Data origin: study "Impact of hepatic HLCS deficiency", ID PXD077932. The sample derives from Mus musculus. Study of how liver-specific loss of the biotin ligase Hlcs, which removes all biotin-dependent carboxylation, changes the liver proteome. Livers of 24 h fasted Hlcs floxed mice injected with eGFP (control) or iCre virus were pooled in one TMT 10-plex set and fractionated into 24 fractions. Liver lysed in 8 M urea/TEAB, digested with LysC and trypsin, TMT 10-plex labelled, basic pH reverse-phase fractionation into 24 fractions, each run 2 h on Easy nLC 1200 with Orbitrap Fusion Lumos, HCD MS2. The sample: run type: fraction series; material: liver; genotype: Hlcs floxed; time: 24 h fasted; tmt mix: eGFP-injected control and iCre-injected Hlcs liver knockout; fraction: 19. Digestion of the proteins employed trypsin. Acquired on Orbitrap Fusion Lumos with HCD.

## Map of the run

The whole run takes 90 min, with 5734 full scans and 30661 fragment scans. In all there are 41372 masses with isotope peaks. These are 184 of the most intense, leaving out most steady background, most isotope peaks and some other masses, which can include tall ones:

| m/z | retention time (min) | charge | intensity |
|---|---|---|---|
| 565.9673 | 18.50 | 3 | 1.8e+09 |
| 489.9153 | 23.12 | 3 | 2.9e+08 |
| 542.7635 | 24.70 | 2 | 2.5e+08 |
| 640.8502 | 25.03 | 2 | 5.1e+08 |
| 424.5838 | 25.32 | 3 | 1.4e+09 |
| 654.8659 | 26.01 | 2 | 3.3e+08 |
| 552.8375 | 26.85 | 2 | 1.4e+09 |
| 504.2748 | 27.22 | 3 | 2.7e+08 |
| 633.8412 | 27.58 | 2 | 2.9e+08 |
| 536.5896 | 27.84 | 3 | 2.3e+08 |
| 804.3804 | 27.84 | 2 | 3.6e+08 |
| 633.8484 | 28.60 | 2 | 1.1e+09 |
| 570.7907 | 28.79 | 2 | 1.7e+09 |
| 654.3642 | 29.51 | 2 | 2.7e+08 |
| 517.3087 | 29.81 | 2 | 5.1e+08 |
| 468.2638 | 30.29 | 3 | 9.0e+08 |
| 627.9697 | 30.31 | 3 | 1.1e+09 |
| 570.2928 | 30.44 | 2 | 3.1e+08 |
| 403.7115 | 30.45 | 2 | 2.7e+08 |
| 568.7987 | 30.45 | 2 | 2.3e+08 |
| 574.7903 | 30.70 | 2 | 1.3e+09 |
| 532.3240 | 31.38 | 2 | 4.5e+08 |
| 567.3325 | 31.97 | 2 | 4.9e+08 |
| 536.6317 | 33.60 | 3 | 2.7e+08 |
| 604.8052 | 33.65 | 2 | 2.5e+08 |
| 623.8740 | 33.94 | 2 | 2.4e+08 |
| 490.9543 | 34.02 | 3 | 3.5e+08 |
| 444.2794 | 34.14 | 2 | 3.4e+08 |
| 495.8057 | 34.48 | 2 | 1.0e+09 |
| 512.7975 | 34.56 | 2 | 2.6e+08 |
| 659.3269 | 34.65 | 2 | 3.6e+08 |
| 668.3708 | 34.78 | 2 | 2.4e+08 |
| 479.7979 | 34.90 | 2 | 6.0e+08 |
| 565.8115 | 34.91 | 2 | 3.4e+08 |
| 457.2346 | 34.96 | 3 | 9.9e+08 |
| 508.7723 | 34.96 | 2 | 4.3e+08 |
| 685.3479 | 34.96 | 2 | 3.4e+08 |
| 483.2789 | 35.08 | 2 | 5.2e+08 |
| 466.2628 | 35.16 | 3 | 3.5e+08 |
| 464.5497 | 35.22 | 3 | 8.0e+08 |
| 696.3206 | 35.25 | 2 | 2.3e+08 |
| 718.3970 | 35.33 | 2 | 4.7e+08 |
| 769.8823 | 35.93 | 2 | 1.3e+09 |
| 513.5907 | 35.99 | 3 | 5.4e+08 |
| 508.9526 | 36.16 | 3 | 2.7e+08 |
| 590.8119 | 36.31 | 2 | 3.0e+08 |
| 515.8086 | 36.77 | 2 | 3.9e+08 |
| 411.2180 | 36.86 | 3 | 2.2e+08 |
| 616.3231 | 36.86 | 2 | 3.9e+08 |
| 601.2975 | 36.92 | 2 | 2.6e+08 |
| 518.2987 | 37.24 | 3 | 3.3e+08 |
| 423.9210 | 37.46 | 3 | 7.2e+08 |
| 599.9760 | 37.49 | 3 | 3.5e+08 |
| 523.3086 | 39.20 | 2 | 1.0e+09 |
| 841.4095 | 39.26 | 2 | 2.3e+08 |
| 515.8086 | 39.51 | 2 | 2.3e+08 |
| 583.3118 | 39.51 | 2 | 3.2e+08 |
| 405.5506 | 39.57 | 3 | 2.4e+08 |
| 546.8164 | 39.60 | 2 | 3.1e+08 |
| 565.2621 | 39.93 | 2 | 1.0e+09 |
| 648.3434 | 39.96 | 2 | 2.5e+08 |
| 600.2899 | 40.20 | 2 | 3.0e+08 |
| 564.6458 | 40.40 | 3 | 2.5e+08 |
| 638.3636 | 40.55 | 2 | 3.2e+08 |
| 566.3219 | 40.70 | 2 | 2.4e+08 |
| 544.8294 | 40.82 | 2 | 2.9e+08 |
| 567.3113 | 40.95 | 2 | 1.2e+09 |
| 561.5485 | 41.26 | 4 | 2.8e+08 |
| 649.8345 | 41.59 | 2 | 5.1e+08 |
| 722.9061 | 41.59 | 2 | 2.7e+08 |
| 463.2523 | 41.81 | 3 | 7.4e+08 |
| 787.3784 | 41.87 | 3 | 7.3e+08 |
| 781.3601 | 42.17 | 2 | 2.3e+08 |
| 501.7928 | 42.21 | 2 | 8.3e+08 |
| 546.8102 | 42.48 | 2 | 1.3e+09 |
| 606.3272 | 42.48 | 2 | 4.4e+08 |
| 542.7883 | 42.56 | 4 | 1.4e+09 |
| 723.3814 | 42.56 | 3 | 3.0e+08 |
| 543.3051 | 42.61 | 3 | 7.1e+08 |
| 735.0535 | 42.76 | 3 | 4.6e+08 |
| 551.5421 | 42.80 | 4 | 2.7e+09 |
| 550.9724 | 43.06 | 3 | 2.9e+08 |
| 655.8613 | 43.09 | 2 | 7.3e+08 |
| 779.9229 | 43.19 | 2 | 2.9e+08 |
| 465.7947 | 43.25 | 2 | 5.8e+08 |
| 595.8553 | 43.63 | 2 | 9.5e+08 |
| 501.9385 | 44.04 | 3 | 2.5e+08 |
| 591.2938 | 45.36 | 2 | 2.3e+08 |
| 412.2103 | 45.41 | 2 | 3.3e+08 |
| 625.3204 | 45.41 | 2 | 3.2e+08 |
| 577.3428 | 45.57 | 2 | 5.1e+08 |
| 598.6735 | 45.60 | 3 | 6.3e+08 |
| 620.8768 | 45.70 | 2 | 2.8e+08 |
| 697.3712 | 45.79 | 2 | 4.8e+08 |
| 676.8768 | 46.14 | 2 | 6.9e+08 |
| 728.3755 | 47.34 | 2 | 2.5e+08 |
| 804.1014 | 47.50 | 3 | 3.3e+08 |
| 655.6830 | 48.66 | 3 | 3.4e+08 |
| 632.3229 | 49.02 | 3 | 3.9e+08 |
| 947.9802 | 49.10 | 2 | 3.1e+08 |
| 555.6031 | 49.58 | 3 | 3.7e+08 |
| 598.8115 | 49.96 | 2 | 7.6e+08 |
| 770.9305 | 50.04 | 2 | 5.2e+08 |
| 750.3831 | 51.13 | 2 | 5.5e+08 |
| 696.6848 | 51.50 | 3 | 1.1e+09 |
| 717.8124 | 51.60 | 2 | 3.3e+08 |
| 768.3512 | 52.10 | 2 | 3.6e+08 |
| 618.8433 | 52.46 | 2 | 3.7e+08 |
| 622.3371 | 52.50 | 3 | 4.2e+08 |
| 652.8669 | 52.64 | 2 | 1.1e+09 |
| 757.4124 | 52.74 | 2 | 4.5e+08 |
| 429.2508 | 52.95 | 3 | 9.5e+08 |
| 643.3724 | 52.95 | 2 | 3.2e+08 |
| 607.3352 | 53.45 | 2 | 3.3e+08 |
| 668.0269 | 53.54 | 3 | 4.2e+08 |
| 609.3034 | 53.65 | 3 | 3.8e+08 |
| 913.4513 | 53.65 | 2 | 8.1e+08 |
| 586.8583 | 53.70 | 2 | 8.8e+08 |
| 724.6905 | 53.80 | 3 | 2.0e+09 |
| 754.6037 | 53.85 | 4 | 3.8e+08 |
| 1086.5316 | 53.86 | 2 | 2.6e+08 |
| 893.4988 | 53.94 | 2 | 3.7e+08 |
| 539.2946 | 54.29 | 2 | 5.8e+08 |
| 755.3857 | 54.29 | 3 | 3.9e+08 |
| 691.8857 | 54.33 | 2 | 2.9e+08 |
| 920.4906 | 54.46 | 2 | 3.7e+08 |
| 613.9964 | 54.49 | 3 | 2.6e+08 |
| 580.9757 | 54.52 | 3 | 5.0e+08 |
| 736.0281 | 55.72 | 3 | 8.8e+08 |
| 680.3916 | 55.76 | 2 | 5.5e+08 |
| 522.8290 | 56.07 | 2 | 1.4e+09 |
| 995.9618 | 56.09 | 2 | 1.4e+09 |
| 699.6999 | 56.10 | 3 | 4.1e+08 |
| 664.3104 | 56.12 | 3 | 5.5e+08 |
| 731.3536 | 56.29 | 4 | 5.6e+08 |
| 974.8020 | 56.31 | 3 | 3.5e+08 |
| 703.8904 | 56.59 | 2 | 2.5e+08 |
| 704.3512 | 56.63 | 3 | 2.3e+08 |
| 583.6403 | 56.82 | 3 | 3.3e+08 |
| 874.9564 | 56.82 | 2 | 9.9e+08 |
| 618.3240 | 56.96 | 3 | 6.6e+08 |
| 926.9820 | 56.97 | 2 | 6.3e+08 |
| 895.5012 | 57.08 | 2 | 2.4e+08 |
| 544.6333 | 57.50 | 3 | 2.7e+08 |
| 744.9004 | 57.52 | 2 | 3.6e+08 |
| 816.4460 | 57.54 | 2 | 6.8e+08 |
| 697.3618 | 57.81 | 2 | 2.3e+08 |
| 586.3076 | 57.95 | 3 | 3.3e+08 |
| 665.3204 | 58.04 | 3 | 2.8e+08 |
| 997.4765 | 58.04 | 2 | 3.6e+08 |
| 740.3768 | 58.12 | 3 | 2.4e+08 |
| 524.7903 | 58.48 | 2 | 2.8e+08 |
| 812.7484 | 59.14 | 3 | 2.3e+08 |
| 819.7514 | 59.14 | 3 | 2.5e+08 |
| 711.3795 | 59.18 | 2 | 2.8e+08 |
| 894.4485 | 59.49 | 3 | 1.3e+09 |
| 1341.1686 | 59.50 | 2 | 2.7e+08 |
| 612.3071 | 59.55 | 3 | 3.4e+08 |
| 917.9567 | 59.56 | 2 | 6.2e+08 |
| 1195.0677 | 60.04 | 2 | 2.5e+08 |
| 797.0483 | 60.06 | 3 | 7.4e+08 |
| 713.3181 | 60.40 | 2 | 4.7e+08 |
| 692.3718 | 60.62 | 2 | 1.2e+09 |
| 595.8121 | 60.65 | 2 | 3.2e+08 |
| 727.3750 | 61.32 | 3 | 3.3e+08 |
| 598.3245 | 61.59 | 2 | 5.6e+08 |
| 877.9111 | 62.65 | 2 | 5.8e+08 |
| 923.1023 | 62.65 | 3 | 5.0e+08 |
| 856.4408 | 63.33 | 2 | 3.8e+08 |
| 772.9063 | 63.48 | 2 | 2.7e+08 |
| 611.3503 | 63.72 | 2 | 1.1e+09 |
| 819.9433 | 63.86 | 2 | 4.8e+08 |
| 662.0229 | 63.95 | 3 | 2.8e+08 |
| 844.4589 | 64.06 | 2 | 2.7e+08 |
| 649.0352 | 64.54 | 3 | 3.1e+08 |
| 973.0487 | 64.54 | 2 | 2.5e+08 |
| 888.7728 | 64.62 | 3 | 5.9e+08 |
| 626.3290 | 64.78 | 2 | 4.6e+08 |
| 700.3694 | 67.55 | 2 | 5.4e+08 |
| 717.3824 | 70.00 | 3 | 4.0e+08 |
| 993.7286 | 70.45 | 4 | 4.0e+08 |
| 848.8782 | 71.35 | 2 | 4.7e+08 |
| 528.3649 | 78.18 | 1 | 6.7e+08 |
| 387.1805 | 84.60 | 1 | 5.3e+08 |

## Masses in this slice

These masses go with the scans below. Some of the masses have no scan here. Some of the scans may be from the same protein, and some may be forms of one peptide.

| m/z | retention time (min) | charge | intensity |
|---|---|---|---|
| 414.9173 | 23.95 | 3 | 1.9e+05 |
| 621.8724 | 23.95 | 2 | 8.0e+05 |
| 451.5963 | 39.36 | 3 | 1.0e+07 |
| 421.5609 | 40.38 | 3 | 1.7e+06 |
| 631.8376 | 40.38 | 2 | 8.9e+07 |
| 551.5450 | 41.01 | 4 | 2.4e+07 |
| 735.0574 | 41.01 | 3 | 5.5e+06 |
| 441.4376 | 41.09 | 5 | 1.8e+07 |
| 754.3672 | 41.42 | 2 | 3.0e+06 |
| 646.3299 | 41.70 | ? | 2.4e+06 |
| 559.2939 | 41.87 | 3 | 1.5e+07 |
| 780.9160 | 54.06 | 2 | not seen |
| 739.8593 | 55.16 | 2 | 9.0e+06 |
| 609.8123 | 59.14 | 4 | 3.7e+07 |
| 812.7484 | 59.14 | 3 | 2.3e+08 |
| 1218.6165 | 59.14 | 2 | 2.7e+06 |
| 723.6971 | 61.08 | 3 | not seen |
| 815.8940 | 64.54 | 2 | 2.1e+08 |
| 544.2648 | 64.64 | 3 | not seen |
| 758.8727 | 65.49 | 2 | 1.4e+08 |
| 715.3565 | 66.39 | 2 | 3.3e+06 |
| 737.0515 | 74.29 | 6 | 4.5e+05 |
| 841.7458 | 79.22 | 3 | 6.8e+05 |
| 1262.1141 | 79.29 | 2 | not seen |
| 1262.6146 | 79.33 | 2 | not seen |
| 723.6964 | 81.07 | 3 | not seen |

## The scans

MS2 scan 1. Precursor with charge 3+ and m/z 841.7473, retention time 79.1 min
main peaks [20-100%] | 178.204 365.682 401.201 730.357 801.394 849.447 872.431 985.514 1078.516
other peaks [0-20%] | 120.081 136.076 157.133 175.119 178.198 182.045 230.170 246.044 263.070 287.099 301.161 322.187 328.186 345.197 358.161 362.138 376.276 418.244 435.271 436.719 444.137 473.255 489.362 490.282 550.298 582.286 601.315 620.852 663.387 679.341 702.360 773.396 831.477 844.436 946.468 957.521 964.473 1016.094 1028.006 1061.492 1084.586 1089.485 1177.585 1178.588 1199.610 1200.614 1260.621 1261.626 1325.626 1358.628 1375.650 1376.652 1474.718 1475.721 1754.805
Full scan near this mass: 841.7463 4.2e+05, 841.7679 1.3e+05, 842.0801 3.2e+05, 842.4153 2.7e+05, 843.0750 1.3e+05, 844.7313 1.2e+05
Explained peaks:
175.119: y1 +R
322.187: y2 +F
435.271: y3 +L
550.298: y4 +D
679.341: y5 +E
849.447: y7 +GL
964.473: y8 +D
1078.516: y9 +N
1177.585: y10 +V
345.197: b1 +(tmt)-D
473.255: b2 +Q
601.315: b3 +Q
730.357: b4 +E
801.394: b5 +A
872.431: b6 +A
985.514: b7 +L
1084.586: b8 +V
1199.610: b9 +D
418.244: y3-NH3
946.468: y8-H2O
1061.492: y9-NH3
1260.621: y11-CH4SO
1375.650: y12-CH4SO
1474.718: y13-CH4SO
702.360: a4
773.396: a5
844.436: a6
957.521: a7
263.070: internal DM(ox)
287.099: internal NDG
328.186: internal LVD
358.161: internal LED
362.138: internal VDM(ox)
120.081: F immonium
230.170: cleaved tag
1178.588: y10+i
1200.614: b9+i
1261.626: y11-CH4SO+i
1376.652: y12-CH4SO+i
1475.721: y13-CH4SO+i
Call: (tmt)-DQQEAALVDM(ox)VNDGLEDLFR 99%
Protein: a variant or close relative of Glutathione S-transferase P 1 (Gstp1, P19157)

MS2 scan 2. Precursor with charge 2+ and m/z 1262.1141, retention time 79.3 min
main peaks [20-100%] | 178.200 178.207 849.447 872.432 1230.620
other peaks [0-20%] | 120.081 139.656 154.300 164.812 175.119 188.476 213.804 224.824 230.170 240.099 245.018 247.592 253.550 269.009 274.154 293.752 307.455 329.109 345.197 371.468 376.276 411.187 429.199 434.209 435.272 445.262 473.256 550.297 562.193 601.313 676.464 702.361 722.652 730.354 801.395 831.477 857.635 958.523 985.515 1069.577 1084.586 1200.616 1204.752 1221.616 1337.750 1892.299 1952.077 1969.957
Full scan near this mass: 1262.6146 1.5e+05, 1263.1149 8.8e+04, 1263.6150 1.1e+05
Same neutral mass as scan 1, at another charge and at about the same time. The peaks in common include that scan's b5, b6, b7, b8, y1, y3, y4 and y7.
Explained peaks:
175.119: y1 +R
435.272: y3 +LF
550.297: y4 +D
849.447: y7 +GLE
345.197: b1 +(tmt)-D
473.256: b2 +Q
601.313: b3 +Q
730.354: b4 +E
801.395: b5 +A
872.432: b6 +A
985.515: b7 +L
1084.586: b8 +V
445.262: a2
702.361: a4
120.081: F immonium
230.170: cleaved tag
Call: (tmt)-DQQEAALVDM(ox)VNDGLEDLFR 99%
Protein: a variant or close relative of Glutathione S-transferase P 1 (Gstp1, P19157)

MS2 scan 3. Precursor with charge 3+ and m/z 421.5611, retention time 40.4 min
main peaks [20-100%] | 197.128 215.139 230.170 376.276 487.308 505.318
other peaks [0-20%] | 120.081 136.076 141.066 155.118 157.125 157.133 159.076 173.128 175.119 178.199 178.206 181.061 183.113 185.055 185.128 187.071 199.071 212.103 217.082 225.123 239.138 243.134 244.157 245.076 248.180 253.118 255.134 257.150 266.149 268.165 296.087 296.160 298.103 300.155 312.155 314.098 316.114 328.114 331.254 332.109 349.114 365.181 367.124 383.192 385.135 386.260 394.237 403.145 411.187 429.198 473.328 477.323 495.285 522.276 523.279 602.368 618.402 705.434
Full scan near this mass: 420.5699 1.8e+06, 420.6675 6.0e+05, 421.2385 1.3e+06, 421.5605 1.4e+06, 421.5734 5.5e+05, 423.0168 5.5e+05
Explained peaks:
376.276: y1 +K(tmt)
505.318: y2 +E
618.402: y3 +L
705.434: y4 +S
243.134: b2 +EL
429.198: b4 +AD
487.308: y2-H2O
244.157: y2-H2O²⁺
225.123: b2-H2O
296.160: b3-H2O
411.187: b4-H2O
215.139: a2
157.133: internal LA-CO
159.076: internal AD-CO
185.128: internal LA
187.071: internal AD
199.071: internal ES-H2O
217.082: internal ES
245.076: internal DE
298.103: internal ADE-H2O
300.155: internal LAD
314.098: internal DES-H2O
316.114: internal ADE
332.109: internal DES
403.145: internal ADES
230.170: cleaved tag
Call: ELADESLEK(tmt) 99%
Protein: Acetyl-coenzyme A synthetase, cytoplasmic (Acss2, Q9QXG4)

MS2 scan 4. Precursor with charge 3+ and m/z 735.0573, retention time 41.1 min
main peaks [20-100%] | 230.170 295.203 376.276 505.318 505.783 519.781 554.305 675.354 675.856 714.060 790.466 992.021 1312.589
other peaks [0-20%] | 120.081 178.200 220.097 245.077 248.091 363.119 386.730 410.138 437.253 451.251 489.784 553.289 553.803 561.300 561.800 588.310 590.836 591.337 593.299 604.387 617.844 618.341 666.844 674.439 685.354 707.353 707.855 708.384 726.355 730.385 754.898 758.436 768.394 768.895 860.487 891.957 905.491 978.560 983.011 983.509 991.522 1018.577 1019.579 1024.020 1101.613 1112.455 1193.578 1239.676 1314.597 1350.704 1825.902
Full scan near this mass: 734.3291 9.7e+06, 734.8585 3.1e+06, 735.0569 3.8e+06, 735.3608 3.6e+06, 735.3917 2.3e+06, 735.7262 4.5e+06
Explained peaks:
376.276: y1 +K(tmt)
505.318: y2 +E
604.387: y3 +V
790.466: y4 +W
905.491: y5 +D
1018.577: y6 +I
386.730: b4²⁺
451.251: b5²⁺ +E
519.781: b6²⁺ +H
593.299: b7²⁺ +M(ox)
707.353: b9²⁺ +ID
1101.613: y7-CH4SO
230.170: cleaved tag
707.855: b9²⁺+i
1019.579: y6+i
Call: RK(tmt)EEEHM(ox)IDWVEK(tmt) 99%
Protein: ATP synthase peripheral stalk subunit b, mitochondrial (Atp5pb, Q9CQQ7)

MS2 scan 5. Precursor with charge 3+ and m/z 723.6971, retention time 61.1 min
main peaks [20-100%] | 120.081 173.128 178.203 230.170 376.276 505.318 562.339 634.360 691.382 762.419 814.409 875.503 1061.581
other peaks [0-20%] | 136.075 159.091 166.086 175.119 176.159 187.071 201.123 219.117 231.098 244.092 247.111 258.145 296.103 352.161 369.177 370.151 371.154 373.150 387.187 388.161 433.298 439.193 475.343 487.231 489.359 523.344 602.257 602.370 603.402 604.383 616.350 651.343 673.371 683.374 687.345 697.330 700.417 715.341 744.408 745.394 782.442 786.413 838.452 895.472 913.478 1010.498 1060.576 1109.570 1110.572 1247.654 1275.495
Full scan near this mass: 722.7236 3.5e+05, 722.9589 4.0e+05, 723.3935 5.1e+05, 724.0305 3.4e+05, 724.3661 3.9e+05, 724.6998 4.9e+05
Explained peaks:
376.276: y1 +K(tmt)
505.318: y2 +E
562.339: y3 +G
691.382: y4 +E
838.452: y5 +F
895.472: y6 +G
1010.498: y7 +D
1109.570: y8 +V
388.161: b3 +YSH
487.231: b4 +V
602.257: b5 +D
715.341: b6 +L
814.409: b7 +V
913.478: b8 +V
673.371: y4-H2O
370.151: b3-H2O
697.330: b6-H2O
687.345: a6
786.413: a7
187.071: internal EG
219.117: internal VM(ox)-CO
247.111: internal VM(ox)
352.161: internal HVD
439.193: internal SHVD
120.081: F immonium
136.075: Y immonium
230.170: cleaved tag
1110.572: y8+i
Call: YSHVDLVVM(ox)VDGFEGEK(tmt) 99%
Protein: Serine--tRNA ligase, cytoplasmic (Sars1, P26638)

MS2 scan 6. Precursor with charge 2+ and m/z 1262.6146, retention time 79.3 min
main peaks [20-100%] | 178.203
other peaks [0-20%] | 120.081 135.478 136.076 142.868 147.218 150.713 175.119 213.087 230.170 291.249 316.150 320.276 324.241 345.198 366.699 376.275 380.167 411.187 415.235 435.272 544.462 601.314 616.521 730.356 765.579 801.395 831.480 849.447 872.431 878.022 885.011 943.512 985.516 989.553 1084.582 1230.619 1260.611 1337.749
Explained peaks:
175.119: y1 +R
435.272: y3 +LF
849.447: y7
345.198: b1 +(tmt)-D
601.314: b3 +QQ
730.356: b4 +E
801.395: b5 +A
872.431: b6 +A
985.516: b7 +L
1084.582: b8 +V
120.081: F immonium
230.170: cleaved tag
Call: (tmt)-DQQEAALVDM(ox)VNDGLEDLFR with an M+1 precursor 98%
Protein: a variant or close relative of Glutathione S-transferase P 1 (Gstp1, P19157)

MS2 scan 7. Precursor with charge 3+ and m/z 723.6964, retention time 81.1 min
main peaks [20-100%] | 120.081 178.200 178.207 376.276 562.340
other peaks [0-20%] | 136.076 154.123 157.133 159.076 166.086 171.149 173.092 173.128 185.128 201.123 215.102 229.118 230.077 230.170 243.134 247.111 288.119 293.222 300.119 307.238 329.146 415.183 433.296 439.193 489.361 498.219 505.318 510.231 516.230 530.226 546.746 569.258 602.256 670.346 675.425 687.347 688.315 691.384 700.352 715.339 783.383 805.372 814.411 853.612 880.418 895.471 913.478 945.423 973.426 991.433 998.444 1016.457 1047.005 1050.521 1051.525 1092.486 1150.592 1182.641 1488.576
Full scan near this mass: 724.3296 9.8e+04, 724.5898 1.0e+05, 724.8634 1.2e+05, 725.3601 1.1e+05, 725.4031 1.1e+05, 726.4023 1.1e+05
Same precursor as scan 5, but 20 min later. Recurring here: that scan's b6, b7, b8, y1, y2, y3, y4 and y6.
Explained peaks:
376.276: y1 +K(tmt)
505.318: y2 +E
562.340: y3 +G
691.384: y4 +E
895.471: y6 +GF
602.256: b5
715.339: b6 +L
814.411: b7 +V
913.478: b8 +V
687.347: a6
439.193: internal SHVD
120.081: F immonium
136.076: Y immonium
230.170: cleaved tag
Call: YSHVDLVVM(ox)VDGFEGEK(tmt) 99%
Protein: Serine--tRNA ligase, cytoplasmic (Sars1, P26638)

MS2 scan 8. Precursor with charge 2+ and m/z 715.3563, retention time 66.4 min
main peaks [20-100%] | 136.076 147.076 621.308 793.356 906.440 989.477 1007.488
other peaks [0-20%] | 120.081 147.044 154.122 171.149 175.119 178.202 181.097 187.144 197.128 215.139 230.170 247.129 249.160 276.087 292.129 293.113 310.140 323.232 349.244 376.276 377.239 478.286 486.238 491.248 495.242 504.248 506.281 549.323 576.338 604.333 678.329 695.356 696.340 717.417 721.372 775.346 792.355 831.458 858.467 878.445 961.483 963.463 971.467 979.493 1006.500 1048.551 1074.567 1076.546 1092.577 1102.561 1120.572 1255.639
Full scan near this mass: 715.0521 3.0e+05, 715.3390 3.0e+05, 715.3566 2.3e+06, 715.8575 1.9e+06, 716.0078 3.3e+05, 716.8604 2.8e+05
Explained peaks:
147.076: y1 +Q
310.140: y2 +Y
377.239: b1 +(tmt)-F
506.281: b2 +E
621.308: b3 +D
678.329: b4 +G
793.356: b5 +D
906.440: b6 +L
1007.488: b7 +T
1120.572: b8 +L
292.129: y2-H2O
293.113: y2-NH3
775.346: b5-H2O
989.477: b7-H2O
1102.561: b8-H2O
349.244: a1
478.286: a2
878.445: a6
979.493: a7
1092.577: a8
187.144: internal LT-CO
197.128: internal LT-H2O
215.139: internal LT
120.081: F immonium
136.076: Y immonium
230.170: cleaved tag
Call: (tmt)-FEDGDLTLYQ 99%
Protein: Glutathione S-transferase P 1 (Gstp1, P19157) (or a close relative)

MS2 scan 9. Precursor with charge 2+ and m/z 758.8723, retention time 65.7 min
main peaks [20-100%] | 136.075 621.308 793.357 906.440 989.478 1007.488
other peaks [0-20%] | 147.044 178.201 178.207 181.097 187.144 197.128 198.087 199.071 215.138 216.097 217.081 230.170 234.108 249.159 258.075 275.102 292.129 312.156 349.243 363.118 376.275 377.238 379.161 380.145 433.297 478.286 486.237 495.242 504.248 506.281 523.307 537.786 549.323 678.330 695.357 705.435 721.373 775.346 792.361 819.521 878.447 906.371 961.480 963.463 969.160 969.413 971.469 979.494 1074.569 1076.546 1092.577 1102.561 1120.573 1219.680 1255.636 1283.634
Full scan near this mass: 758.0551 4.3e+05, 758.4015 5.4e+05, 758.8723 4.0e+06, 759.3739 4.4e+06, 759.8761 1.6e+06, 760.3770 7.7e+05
Relative to scan 8, the neutral mass is about 87.03 Da heavier. Shared peaks include that scan's b1, b2, b3, b4, b5, b6, b7 and b8. Shifted by that mass: scan 8's y1 to 234.108 (y2 here).
Explained peaks:
234.108: y2 +QS
377.238: b1 +(tmt)-F
506.281: b2 +E
621.308: b3 +D
678.330: b4 +G
793.357: b5 +D
906.440: b6 +L
1007.488: b7 +T
1120.573: b8 +L
1283.634: b9 +Y
216.097: y2-H2O
217.081: y2-NH3
379.161: y3-H2O
380.145: y3-NH3
775.346: b5-H2O
989.478: b7-H2O
1102.561: b8-H2O
349.243: a1
478.286: a2
878.447: a6
979.494: a7
1092.577: a8
1255.636: a9
187.144: internal LT-CO
197.128: internal LT-H2O
215.138: internal LT
292.129: internal YQ
136.075: Y immonium
230.170: cleaved tag
Call: (tmt)-FEDGDLTLYQS 99%
Protein: Glutathione S-transferase P 1 (Gstp1, P19157) (or a close relative)

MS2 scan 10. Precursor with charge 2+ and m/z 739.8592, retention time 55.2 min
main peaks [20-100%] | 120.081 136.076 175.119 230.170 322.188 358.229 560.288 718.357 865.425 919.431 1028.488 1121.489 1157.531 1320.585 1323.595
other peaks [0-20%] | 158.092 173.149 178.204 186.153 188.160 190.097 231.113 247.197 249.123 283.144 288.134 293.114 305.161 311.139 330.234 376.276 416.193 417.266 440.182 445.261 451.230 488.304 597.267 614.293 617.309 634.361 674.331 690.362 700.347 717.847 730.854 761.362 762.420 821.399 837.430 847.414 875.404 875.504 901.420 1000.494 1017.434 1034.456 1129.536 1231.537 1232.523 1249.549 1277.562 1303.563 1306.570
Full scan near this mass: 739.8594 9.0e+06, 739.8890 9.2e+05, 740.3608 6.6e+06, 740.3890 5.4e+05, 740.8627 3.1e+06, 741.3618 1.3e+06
Explained peaks:
175.119: y1 +R
322.188: y2 +F
451.230: y3 +E
614.293: y4 +Y
761.362: y5 +F
919.431: y7 +GT
1034.456: y8 +N(deam)
1121.489: y9 +S
358.229: b1 +(tmt)-Q
445.261: b2 +S
560.288: b3 +N(deam)
617.309: b4 +G
718.357: b5 +T
865.425: b6 +F
1028.488: b7 +Y
1157.531: b8 +E
158.092: y1-NH3
305.161: y2-NH3
597.267: y4-NH3
901.420: y7-H2O
1017.434: y8-NH3
700.347: b5-H2O
847.414: b6-H2O
330.234: a1
417.266: a2
690.362: a5
837.430: a6
1000.494: a7
1129.536: a8
730.854: p-H2O²⁺
231.113: internal TF-H2O
249.123: internal TF
283.144: internal FY-CO
293.114: internal YE
311.139: internal FY
440.182: internal FYE
120.081: F immonium
136.076: Y immonium
230.170: cleaved tag
Call: (tmt)-QSN(deam)GTFYEFR 99%
Protein: Protein NipSnap homolog 3B (Nipsnap3b, Q9CQE1)

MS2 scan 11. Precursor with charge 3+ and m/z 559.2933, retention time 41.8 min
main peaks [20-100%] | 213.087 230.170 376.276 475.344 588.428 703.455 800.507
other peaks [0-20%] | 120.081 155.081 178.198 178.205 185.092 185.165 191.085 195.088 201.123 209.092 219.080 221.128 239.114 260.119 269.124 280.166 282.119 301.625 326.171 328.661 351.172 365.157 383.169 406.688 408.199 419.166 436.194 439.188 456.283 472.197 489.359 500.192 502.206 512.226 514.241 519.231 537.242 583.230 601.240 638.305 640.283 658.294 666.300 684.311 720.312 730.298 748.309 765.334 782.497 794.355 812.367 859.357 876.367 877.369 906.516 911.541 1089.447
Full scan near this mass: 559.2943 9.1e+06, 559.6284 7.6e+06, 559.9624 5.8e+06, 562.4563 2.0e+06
Explained peaks:
376.276: y1 +K(tmt)
475.344: y2 +V
588.428: y3 +L
703.455: y4 +D
800.507: y5 +P
219.080: b2 +M(ox)A
500.192: b5 +SGH
601.240: b6 +T
748.309: b7 +F
876.367: b8 +Q
782.497: y5-H2O
911.541: y6-NH3
155.081: b2-CH4SO
436.194: b5-CH4SO
537.242: b6-CH4SO
583.230: b6-H2O
684.311: b7-CH4SO
730.298: b7-H2O
812.367: b8-CH4SO
191.085: a2
472.197: a5
720.312: a7
185.092: internal PD-CO
195.088: internal GH
213.087: internal PD
239.114: internal HT
282.119: internal SGH
326.171: internal PDL
383.169: internal SGHT
514.241: internal HTFQ
120.081: F immonium
230.170: cleaved tag
877.369: b8+i
Call: M(ox)ASGHTFQPDLVK(tmt) 99%
Protein: Acetoacetyl-CoA synthetase (Aacs, Q9D2R0)

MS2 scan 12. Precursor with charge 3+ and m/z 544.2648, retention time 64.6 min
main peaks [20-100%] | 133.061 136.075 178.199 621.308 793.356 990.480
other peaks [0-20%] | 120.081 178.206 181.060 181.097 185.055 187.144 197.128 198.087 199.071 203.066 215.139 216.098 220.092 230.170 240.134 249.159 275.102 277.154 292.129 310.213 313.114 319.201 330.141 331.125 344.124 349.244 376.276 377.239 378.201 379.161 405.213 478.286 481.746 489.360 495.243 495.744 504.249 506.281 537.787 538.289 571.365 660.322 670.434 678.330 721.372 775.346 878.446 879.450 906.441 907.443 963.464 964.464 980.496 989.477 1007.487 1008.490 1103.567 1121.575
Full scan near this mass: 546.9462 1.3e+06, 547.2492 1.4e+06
Against scan 9, the neutral mass is about 114.04 Da heavier. Recurring here: scan 9's b1, b2, b3, b4, b5, b6 and b7.
Explained peaks:
133.061: y1 +N
220.092: y2 +S
377.239: b1 +(tmt)-F
506.281: b2 +E
621.308: b3 +D
678.330: b4 +G
793.356: b5 +D
906.441: b6 +L
1007.487: b7 +T
203.066: y2-NH3
330.141: y3-H2O
331.125: y3-NH3
660.322: b4-H2O
775.346: b5-H2O
989.477: b7-H2O
349.244: a1
478.286: a2
878.446: a6
187.144: internal LT-CO
197.128: internal LT-H2O
198.087: internal QS-H2O
215.139: internal LT
216.098: internal QS
249.159: internal LY-CO
277.154: internal LY
292.129: internal YQ
378.201: internal TLY
379.161: internal YQS
405.213: internal LYQ
120.081: F immonium
136.075: Y immonium
230.170: cleaved tag
907.443: b6+i
Call: (tmt)-FEDGDLTLYQSN 99%
Protein: Glutathione S-transferase P 1 (Gstp1, P19157) (or a close relative)

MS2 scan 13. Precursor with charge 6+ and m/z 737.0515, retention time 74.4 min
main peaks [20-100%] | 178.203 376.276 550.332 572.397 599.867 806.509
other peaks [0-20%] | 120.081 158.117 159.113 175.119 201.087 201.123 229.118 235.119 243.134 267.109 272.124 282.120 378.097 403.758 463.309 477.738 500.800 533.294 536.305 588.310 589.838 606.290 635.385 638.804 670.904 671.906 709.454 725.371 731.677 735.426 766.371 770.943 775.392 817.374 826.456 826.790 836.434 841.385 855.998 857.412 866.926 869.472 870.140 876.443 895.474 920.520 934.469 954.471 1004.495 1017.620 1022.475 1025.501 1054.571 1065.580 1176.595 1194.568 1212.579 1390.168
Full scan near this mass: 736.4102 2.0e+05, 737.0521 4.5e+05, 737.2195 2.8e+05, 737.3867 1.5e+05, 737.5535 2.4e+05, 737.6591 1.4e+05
Explained peaks:
376.276: y1 +K(tmt)
572.397: y3 +PV
709.454: y4 +H
806.509: y5 +P
403.758: y5²⁺
500.800: y7²⁺ +GH
550.332: y8²⁺ +V
599.867: y9²⁺ +V
635.385: y10²⁺ +A
670.904: y11²⁺ +A
735.426: y12²⁺ +E
770.943: y13²⁺ +A
855.998: y15²⁺ +AV
920.520: y16²⁺ +E
272.124: internal AEA
282.120: internal SGH
Call: (tmt)-DM(ox)LNVSGHLLSTAEVESALVEHEAVAEAAVVGHPHPVK(tmt) 85%; alternatively none of these 15%
Protein: Acetyl-coenzyme A synthetase, cytoplasmic (Acss2, Q9QXG4)

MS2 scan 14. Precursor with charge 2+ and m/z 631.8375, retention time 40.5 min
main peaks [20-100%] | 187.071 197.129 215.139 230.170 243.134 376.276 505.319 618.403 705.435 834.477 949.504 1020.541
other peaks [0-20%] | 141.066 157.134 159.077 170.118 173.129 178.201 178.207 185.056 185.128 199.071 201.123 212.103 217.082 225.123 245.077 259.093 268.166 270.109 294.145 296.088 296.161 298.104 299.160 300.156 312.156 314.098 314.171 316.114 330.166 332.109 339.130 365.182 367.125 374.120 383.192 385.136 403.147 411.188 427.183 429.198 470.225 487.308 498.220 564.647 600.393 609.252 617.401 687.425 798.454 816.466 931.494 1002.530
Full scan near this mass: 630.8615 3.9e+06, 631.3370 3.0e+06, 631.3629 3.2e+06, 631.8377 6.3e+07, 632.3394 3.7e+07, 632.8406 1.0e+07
Same neutral mass as scan 3, in a different charge state and at about the same time. The peaks in common include that scan's b2, b4, y1, y2, y3 and y4.
Explained peaks:
376.276: y1 +K(tmt)
505.319: y2 +E
618.403: y3 +L
705.435: y4 +S
834.477: y5 +E
949.504: y6 +D
1020.541: y7 +A
243.134: b2 +EL
314.171: b3 +A
429.198: b4 +D
487.308: y2-H2O
600.393: y3-H2O
687.425: y4-H2O
816.466: y5-H2O
931.494: y6-H2O
1002.530: y7-H2O
225.123: b2-H2O
296.161: b3-H2O
411.188: b4-H2O
215.139: a2
157.134: internal LA-CO
159.077: internal AD-CO
173.129: internal SL-CO
185.128: internal LA
187.071: internal AD
199.071: internal ES-H2O
201.123: internal SL
217.082: internal ES
245.077: internal DE
298.104: internal ADE-H2O
300.156: internal LAD
312.156: internal ESL-H2O
314.098: internal DES-H2O
316.114: internal ADE
330.166: internal ESL
332.109: internal DES
403.147: internal ADES
230.170: cleaved tag
Call: ELADESLEK(tmt) 99%
Protein: Acetyl-coenzyme A synthetase, cytoplasmic (Acss2, Q9QXG4)

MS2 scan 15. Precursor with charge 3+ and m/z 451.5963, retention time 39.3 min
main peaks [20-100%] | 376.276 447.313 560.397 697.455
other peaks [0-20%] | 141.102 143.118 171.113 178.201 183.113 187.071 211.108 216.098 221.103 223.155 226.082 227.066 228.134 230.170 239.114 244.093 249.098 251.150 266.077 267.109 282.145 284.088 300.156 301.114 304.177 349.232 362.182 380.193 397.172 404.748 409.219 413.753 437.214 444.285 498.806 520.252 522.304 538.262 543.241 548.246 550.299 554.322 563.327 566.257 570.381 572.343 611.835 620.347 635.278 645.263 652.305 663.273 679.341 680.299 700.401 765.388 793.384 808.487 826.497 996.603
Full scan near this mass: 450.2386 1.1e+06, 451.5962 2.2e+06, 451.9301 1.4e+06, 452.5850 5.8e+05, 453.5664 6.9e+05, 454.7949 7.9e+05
Explained peaks:
376.276: y1 +K(tmt)
447.313: y2 +A
560.397: y3 +L
697.455: y4 +H
349.232: y4²⁺
826.497: y5 +E
413.753: y5²⁺
996.603: y7 +GL
498.806: y7²⁺
563.327: y8²⁺ +E
620.347: y9²⁺ +N
228.134: b2 +IN
793.384: b7
808.487: y5-H2O
404.748: y5-H2O²⁺
554.322: y8-H2O²⁺
611.835: y9-NH3²⁺
211.108: b2-NH3
397.172: b4-NH3
765.388: a7
143.118: internal GL-CO
171.113: internal GL
187.071: internal EG
216.098: internal NE-CO
223.155: internal HL-CO
226.082: internal NE-H2O
239.114: internal EH-CO
244.093: internal NE
249.098: internal EH-H2O
251.150: internal HL
267.109: internal EH
282.145: internal EGL-H2O
300.156: internal EGL
301.114: internal NEG
362.182: internal LEH-H2O
380.193: internal LEH
437.214: internal GLEH
230.170: cleaved tag
Call: INEGLEHLAK(tmt) 99%
Protein: Gamma-soluble NSF attachment protein (Napg, Q9CWZ7)

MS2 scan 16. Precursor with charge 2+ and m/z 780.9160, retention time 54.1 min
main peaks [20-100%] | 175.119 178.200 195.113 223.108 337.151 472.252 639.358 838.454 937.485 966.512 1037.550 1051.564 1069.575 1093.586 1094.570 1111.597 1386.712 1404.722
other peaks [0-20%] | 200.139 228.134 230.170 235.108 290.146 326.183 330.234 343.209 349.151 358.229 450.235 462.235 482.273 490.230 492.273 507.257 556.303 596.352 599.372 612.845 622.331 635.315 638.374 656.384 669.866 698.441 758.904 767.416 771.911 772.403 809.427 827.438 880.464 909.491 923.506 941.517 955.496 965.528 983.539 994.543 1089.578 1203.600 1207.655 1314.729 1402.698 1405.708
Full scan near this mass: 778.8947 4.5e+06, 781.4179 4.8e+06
Explained peaks:
175.119: y1 +R
343.209: y3 +PA
472.252: y4 +E
1203.600: y10
358.229: b1 +(tmt)-Q
599.372: b3 +IQ
698.441: b4 +V
1089.578: b7 +FED
1386.712: b10 +EPA
326.183: y3-NH3
330.234: a1
771.911: p-H2O²⁺
772.403: p-NH3²⁺
230.170: cleaved tag
Call: (tmt)-QIQVFEDEPAR 99%
Protein: Interleukin-1 receptor accessory protein (Il1rap, Q61730)

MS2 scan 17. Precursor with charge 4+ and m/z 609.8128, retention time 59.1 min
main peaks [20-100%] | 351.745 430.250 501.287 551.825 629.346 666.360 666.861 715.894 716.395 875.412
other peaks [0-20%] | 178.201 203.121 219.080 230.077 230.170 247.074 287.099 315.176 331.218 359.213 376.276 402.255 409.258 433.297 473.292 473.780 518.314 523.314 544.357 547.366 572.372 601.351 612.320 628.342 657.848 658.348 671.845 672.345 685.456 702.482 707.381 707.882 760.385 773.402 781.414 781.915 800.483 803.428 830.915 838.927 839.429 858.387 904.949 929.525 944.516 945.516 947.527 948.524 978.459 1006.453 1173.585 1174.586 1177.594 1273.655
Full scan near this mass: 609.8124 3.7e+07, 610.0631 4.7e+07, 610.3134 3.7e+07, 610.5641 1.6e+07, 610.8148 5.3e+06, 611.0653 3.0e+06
Explained peaks:
376.276: y1 +K(tmt)
433.297: y2 +G
702.482: y4 +LR
351.745: y4²⁺
409.258: y5²⁺ +D
473.780: y6²⁺ +E
523.314: y7²⁺ +V
551.825: y8²⁺ +G
666.360: y10²⁺ +ND
715.894: y11²⁺ +V
781.414: y12²⁺ +M
838.927: y13²⁺ +D
359.213: b1 +(tmt)-E
430.250: b2 +A
501.287: b3 +A
629.346: b4 +Q
760.385: b5 +M
875.412: b6 +D
1006.453: b7 +M
572.372: y3-NH3
685.456: y4-NH3
800.483: y5-NH3
929.525: y6-NH3
657.848: y10-NH3²⁺
707.381: y11-NH3²⁺
612.320: b4-NH3
858.387: b6-NH3
331.218: a1
402.255: a2
473.292: a3
601.351: a4
978.459: a7
219.080: internal MD-CO
230.077: internal ND
247.074: internal MD
287.099: internal NDG
230.170: cleaved tag
658.348: y10-NH3²⁺+i
666.861: y10²⁺+i
707.882: y11-NH3²⁺+i
716.395: y11²⁺+i
839.429: y13²⁺+i
Call: (tmt)-EAAQMDMVNDGVEDLRGK(tmt) 99%
Protein: Glutathione S-transferase P 1 (Gstp1, P19157)

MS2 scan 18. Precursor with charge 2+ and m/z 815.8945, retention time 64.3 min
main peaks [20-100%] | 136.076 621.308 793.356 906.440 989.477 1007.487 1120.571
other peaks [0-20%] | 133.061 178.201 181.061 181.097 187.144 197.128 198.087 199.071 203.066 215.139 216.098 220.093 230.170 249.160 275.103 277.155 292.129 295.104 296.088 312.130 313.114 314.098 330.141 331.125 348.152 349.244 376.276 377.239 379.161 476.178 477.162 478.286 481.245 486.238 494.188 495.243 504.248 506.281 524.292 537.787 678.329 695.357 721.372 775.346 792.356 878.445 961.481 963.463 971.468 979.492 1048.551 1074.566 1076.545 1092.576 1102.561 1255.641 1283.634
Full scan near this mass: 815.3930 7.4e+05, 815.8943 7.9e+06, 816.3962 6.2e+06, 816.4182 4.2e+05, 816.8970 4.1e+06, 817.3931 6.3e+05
Same neutral mass as scan 12, in a different charge state and at about the same time. Shared peaks include that scan's b2, b3, b4, b5, b6, b7, y1 and y2.
Explained peaks:
133.061: y1 +N
220.093: y2 +S
348.152: y3 +Q
377.239: b1 +(tmt)-F
506.281: b2 +E
621.308: b3 +D
678.329: b4 +G
793.356: b5 +D
906.440: b6 +L
1007.487: b7 +T
1120.571: b8 +L
1283.634: b9 +Y
203.066: y2-NH3
330.141: y3-H2O
331.125: y3-NH3
494.188: y4-NH3
775.346: b5-H2O
989.477: b7-H2O
1102.561: b8-H2O
349.244: a1
478.286: a2
878.445: a6
979.492: a7
1092.576: a8
1255.641: a9
187.144: internal LT-CO
197.128: internal LT-H2O
198.087: internal QS-H2O
215.139: internal LT
216.098: internal QS
249.160: internal LY-CO
277.155: internal LY
292.129: internal YQ
379.161: internal YQS
136.076: Y immonium
230.170: cleaved tag
Call: (tmt)-FEDGDLTLYQSN 99%
Protein: Glutathione S-transferase P 1 (Gstp1, P19157) (or a close relative)

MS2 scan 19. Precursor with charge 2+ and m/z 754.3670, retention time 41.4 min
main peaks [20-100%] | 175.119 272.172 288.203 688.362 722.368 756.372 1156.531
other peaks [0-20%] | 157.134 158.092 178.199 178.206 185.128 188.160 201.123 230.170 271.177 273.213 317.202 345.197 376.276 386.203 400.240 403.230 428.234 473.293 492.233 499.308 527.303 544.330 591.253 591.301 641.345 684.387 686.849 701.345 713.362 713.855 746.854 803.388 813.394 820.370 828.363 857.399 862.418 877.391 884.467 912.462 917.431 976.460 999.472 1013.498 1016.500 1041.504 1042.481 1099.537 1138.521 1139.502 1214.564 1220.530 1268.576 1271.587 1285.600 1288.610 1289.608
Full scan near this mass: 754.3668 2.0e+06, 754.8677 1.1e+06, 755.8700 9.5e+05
Explained peaks:
175.119: y1 +R
288.203: y2 +L
403.230: y3 +D
688.362: y6 +GVE
803.388: y7 +D
917.431: y8 +N
1016.500: y9 +V
345.197: b1 +(tmt)-D
492.233: b2 +M(ox)
591.301: b3 +V
820.370: b5 +ND
877.391: b6 +G
976.460: b7 +V
1220.530: b9 +ED
158.092: y1-NH3
271.177: y2-NH3
386.203: y3-NH3
999.472: y9-NH3
1099.537: y10-CH4SO
428.234: b2-CH4SO
527.303: b3-CH4SO
641.345: b4-CH4SO
756.372: b5-CH4SO
813.394: b6-CH4SO
912.462: b7-CH4SO
1041.504: b8-CH4SO
1156.531: b9-CH4SO
317.202: a1
722.368: p-CH4SO²⁺
230.170: cleaved tag
Call: (tmt)-DM(ox)VNDGVEDLR 99%
Protein: Glutathione S-transferase P 1 (Gstp1, P19157) (or a close relative)

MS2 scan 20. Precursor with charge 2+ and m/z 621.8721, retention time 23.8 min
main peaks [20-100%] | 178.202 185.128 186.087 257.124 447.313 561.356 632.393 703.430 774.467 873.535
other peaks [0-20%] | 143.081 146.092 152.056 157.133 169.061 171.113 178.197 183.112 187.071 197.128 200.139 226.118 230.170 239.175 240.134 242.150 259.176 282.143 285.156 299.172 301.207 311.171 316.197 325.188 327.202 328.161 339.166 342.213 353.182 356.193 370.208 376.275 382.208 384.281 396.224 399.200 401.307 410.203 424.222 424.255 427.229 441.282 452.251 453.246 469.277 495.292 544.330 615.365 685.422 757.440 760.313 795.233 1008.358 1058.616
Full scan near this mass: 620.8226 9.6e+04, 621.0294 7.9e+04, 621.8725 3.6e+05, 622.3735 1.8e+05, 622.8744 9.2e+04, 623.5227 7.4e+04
Explained peaks:
376.275: y1 +K(tmt)
703.430: y4 +MPV
774.467: y5 +A
873.535: y6 +V
242.150: b2 +QL
370.208: b3 +Q
469.277: b4 +V
685.422: y4-H2O
757.440: y5-NH3
353.182: b3-NH3
452.251: b4-NH3
342.213: a3
441.282: a4
299.172: internal QVA
230.170: cleaved tag
Call: QLQVAMPVK(tmt) 85%; alternatively none of these 15%
Protein: Interleukin-1 receptor accessory protein (Il1rap, Q61730)

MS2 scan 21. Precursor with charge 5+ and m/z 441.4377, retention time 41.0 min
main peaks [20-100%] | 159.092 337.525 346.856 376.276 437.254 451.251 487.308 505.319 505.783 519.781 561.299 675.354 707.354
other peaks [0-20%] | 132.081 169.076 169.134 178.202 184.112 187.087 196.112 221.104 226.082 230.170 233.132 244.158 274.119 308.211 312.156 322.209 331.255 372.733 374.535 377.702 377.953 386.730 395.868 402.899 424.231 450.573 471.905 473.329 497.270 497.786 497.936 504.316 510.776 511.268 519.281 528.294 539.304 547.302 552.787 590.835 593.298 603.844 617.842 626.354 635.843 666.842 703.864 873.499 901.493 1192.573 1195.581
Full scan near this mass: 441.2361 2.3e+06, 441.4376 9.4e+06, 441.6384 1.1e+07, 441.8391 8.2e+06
The same neutral mass as scan 4, in a different charge state and at about the same time. Recurring here: that scan's b4²⁺, b5²⁺, b6²⁺, b7²⁺, b9²⁺, y1 and y2.
Explained peaks:
376.276: y1 +K(tmt)
505.319: y2 +E
322.209: b3²⁺ +RK(tmt)E
386.730: b4²⁺ +E
901.493: b5 +E
451.251: b5²⁺
519.781: b6²⁺ +H
346.856: b6³⁺
593.298: b7²⁺ +M(ox)
395.868: b7³⁺
707.354: b9²⁺ +ID
471.905: b9³⁺
487.308: y2-H2O
244.158: y2-H2O²⁺
510.776: b6-H2O²⁺
511.268: b6-NH3²⁺
873.499: a5
159.092: W immonium
230.170: cleaved tag
Call: RK(tmt)EEEHM(ox)IDWVEK(tmt) 99%
Protein: ATP synthase peripheral stalk subunit b, mitochondrial (Atp5pb, Q9CQQ7)

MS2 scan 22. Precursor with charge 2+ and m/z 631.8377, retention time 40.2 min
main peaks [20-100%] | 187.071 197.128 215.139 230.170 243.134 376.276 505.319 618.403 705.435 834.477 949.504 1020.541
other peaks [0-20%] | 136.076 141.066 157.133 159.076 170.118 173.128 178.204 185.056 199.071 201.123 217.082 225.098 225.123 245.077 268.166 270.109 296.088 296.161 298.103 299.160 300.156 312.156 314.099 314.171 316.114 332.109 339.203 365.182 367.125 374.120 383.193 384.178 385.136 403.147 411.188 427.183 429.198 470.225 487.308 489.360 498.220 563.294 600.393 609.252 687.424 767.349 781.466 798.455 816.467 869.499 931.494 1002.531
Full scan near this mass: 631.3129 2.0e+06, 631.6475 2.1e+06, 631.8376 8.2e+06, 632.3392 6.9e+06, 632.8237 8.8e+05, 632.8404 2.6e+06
The same precursor as scan 14 and at about the same time. The peaks in common include scan 14's b4, y1, y2, y3, y4, y5, y6 and y7.
Explained peaks:
376.276: y1 +K(tmt)
505.319: y2 +E
618.403: y3 +L
705.435: y4 +S
834.477: y5 +E
949.504: y6 +D
1020.541: y7 +A
243.134: b2 +EL
314.171: b3 +A
429.198: b4 +D
487.308: y2-H2O
600.393: y3-H2O
687.424: y4-H2O
816.467: y5-H2O
931.494: y6-H2O
1002.531: y7-H2O
225.123: b2-H2O
296.161: b3-H2O
411.188: b4-H2O
215.139: a2
159.076: internal AD-CO
173.128: internal SL-CO
187.071: internal AD
199.071: internal ES-H2O
201.123: internal SL
217.082: internal ES
245.077: internal DE
298.103: internal ADE-H2O
300.156: internal LAD
314.099: internal DES-H2O
316.114: internal ADE
332.109: internal DES
403.147: internal ADES
230.170: cleaved tag
Call: ELADESLEK(tmt) 99%
Protein: Acetyl-coenzyme A synthetase, cytoplasmic (Acss2, Q9QXG4)

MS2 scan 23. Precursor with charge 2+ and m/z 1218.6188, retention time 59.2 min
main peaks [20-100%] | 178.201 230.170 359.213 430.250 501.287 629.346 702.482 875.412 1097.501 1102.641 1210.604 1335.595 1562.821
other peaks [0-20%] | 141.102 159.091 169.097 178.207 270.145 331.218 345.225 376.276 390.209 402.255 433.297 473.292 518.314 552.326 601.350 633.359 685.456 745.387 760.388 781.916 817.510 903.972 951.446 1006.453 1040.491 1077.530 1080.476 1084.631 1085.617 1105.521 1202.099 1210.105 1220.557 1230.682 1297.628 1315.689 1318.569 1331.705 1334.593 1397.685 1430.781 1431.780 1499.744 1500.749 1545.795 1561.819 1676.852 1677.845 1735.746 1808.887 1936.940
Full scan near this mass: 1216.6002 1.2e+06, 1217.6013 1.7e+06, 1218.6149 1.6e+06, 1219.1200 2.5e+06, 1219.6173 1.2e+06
The same neutral mass as scan 17, at another charge and at about the same time. Recurring here: that scan's b3, b4, b5, b6, b7, y1, y2 and y4.
Explained peaks:
376.276: y1 +K(tmt)
433.297: y2 +G
702.482: y4 +LR
817.510: y5 +D
1102.641: y8 +GVE
1331.705: y10 +ND
1430.781: y11 +V
1561.819: y12 +M
1676.852: y13 +D
359.213: b1 +(tmt)-E
430.250: b2 +A
501.287: b3 +A
629.346: b4 +Q
760.388: b5 +M
875.412: b6 +D
1006.453: b7 +M
1105.521: b8 +V
1334.593: b10 +ND
685.456: y4-NH3
1084.631: y8-H2O
1085.617: y8-NH3
331.218: a1
402.255: a2
473.292: a3
601.350: a4
1077.530: a8
1210.105: p-NH3²⁺
230.170: cleaved tag
1210.604: p-NH3²⁺+i
1335.595: b10+i
1431.780: y11+i
1677.845: y13+i
Call: (tmt)-EAAQMDMVNDGVEDLRGK(tmt) 99%
Protein: Glutathione S-transferase P 1 (Gstp1, P19157)

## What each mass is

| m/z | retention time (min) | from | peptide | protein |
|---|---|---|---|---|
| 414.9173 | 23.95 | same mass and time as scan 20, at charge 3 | QLQVAMPVK(tmt) | Il1rap |
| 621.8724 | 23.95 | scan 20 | QLQVAMPVK(tmt) | Il1rap |
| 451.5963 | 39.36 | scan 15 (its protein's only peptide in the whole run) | INEGLEHLAK(tmt) | Napg (rests on one peptide) |
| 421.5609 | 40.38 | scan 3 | ELADESLEK(tmt) | Acss2 |
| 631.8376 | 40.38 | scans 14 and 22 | ELADESLEK(tmt) | Acss2 |
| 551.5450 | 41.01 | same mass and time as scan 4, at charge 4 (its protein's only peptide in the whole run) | RK(tmt)EEEHM(ox)IDWVEK(tmt) | Atp5pb (rests on one peptide) |
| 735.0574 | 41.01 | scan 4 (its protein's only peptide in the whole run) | RK(tmt)EEEHM(ox)IDWVEK(tmt) | Atp5pb (rests on one peptide) |
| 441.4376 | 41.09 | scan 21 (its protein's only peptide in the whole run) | RK(tmt)EEEHM(ox)IDWVEK(tmt) | Atp5pb (rests on one peptide) |
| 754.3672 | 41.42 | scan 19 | (tmt)-DM(ox)VNDGVEDLR | Gstp1 (or a close relative) |
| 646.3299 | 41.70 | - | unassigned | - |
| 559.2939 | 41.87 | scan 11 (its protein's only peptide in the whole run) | M(ox)ASGHTFQPDLVK(tmt) | Aacs (rests on one peptide) |
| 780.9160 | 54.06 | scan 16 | (tmt)-QIQVFEDEPAR | Il1rap |
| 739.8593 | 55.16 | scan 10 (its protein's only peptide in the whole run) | (tmt)-QSN(deam)GTFYEFR | Nipsnap3b (rests on one peptide) |
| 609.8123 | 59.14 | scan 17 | (tmt)-EAAQMDMVNDGVEDLRGK(tmt) | Gstp1 |
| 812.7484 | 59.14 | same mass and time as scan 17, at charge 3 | (tmt)-EAAQMDMVNDGVEDLRGK(tmt) | Gstp1 |
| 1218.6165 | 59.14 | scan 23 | (tmt)-EAAQMDMVNDGVEDLRGK(tmt) | Gstp1 |
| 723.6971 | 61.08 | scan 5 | YSHVDLVVM(ox)VDGFEGEK(tmt) | Sars1 |
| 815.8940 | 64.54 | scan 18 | (tmt)-FEDGDLTLYQSN | Gstp1 (or a close relative) |
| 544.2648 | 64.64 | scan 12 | (tmt)-FEDGDLTLYQSN | Gstp1 (or a close relative) |
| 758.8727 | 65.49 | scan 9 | (tmt)-FEDGDLTLYQS | Gstp1 (or a close relative) |
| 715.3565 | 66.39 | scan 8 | (tmt)-FEDGDLTLYQ | Gstp1 (or a close relative) |
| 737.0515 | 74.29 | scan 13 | (tmt)-DM(ox)LNVSGHLLSTAEVESALVEHEAVAEAAVVGHPHPVK(tmt) | Acss2 |
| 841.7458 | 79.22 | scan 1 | (tmt)-DQQEAALVDM(ox)VNDGLEDLFR | a variant or close relative of Gstp1 |
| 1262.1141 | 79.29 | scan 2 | (tmt)-DQQEAALVDM(ox)VNDGLEDLFR | a variant or close relative of Gstp1 |
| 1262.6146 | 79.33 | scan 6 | (tmt)-DQQEAALVDM(ox)VNDGLEDLFR with an M+1 precursor | a variant or close relative of Gstp1 |
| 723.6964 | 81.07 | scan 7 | YSHVDLVVM(ox)VDGFEGEK(tmt) | Sars1 |

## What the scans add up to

- Scans 1, 2, 6, 8, 9, 12, 17, 18, 19 and 23: 6 peptides of Glutathione S-transferase P 1 (Gstp1, P19157) or of its close relatives.
- Scans 3, 13, 14 and 22: 2 peptides of Acetyl-coenzyme A synthetase, cytoplasmic (Acss2, Q9QXG4). These scans cover residues 228-236 and 570-607 of its 701 residues.
- Scans 16 and 20: 2 peptides of Interleukin-1 receptor accessory protein (Il1rap, Q61730). These scans cover residues 34-44 and 541-549 of its 570 residues.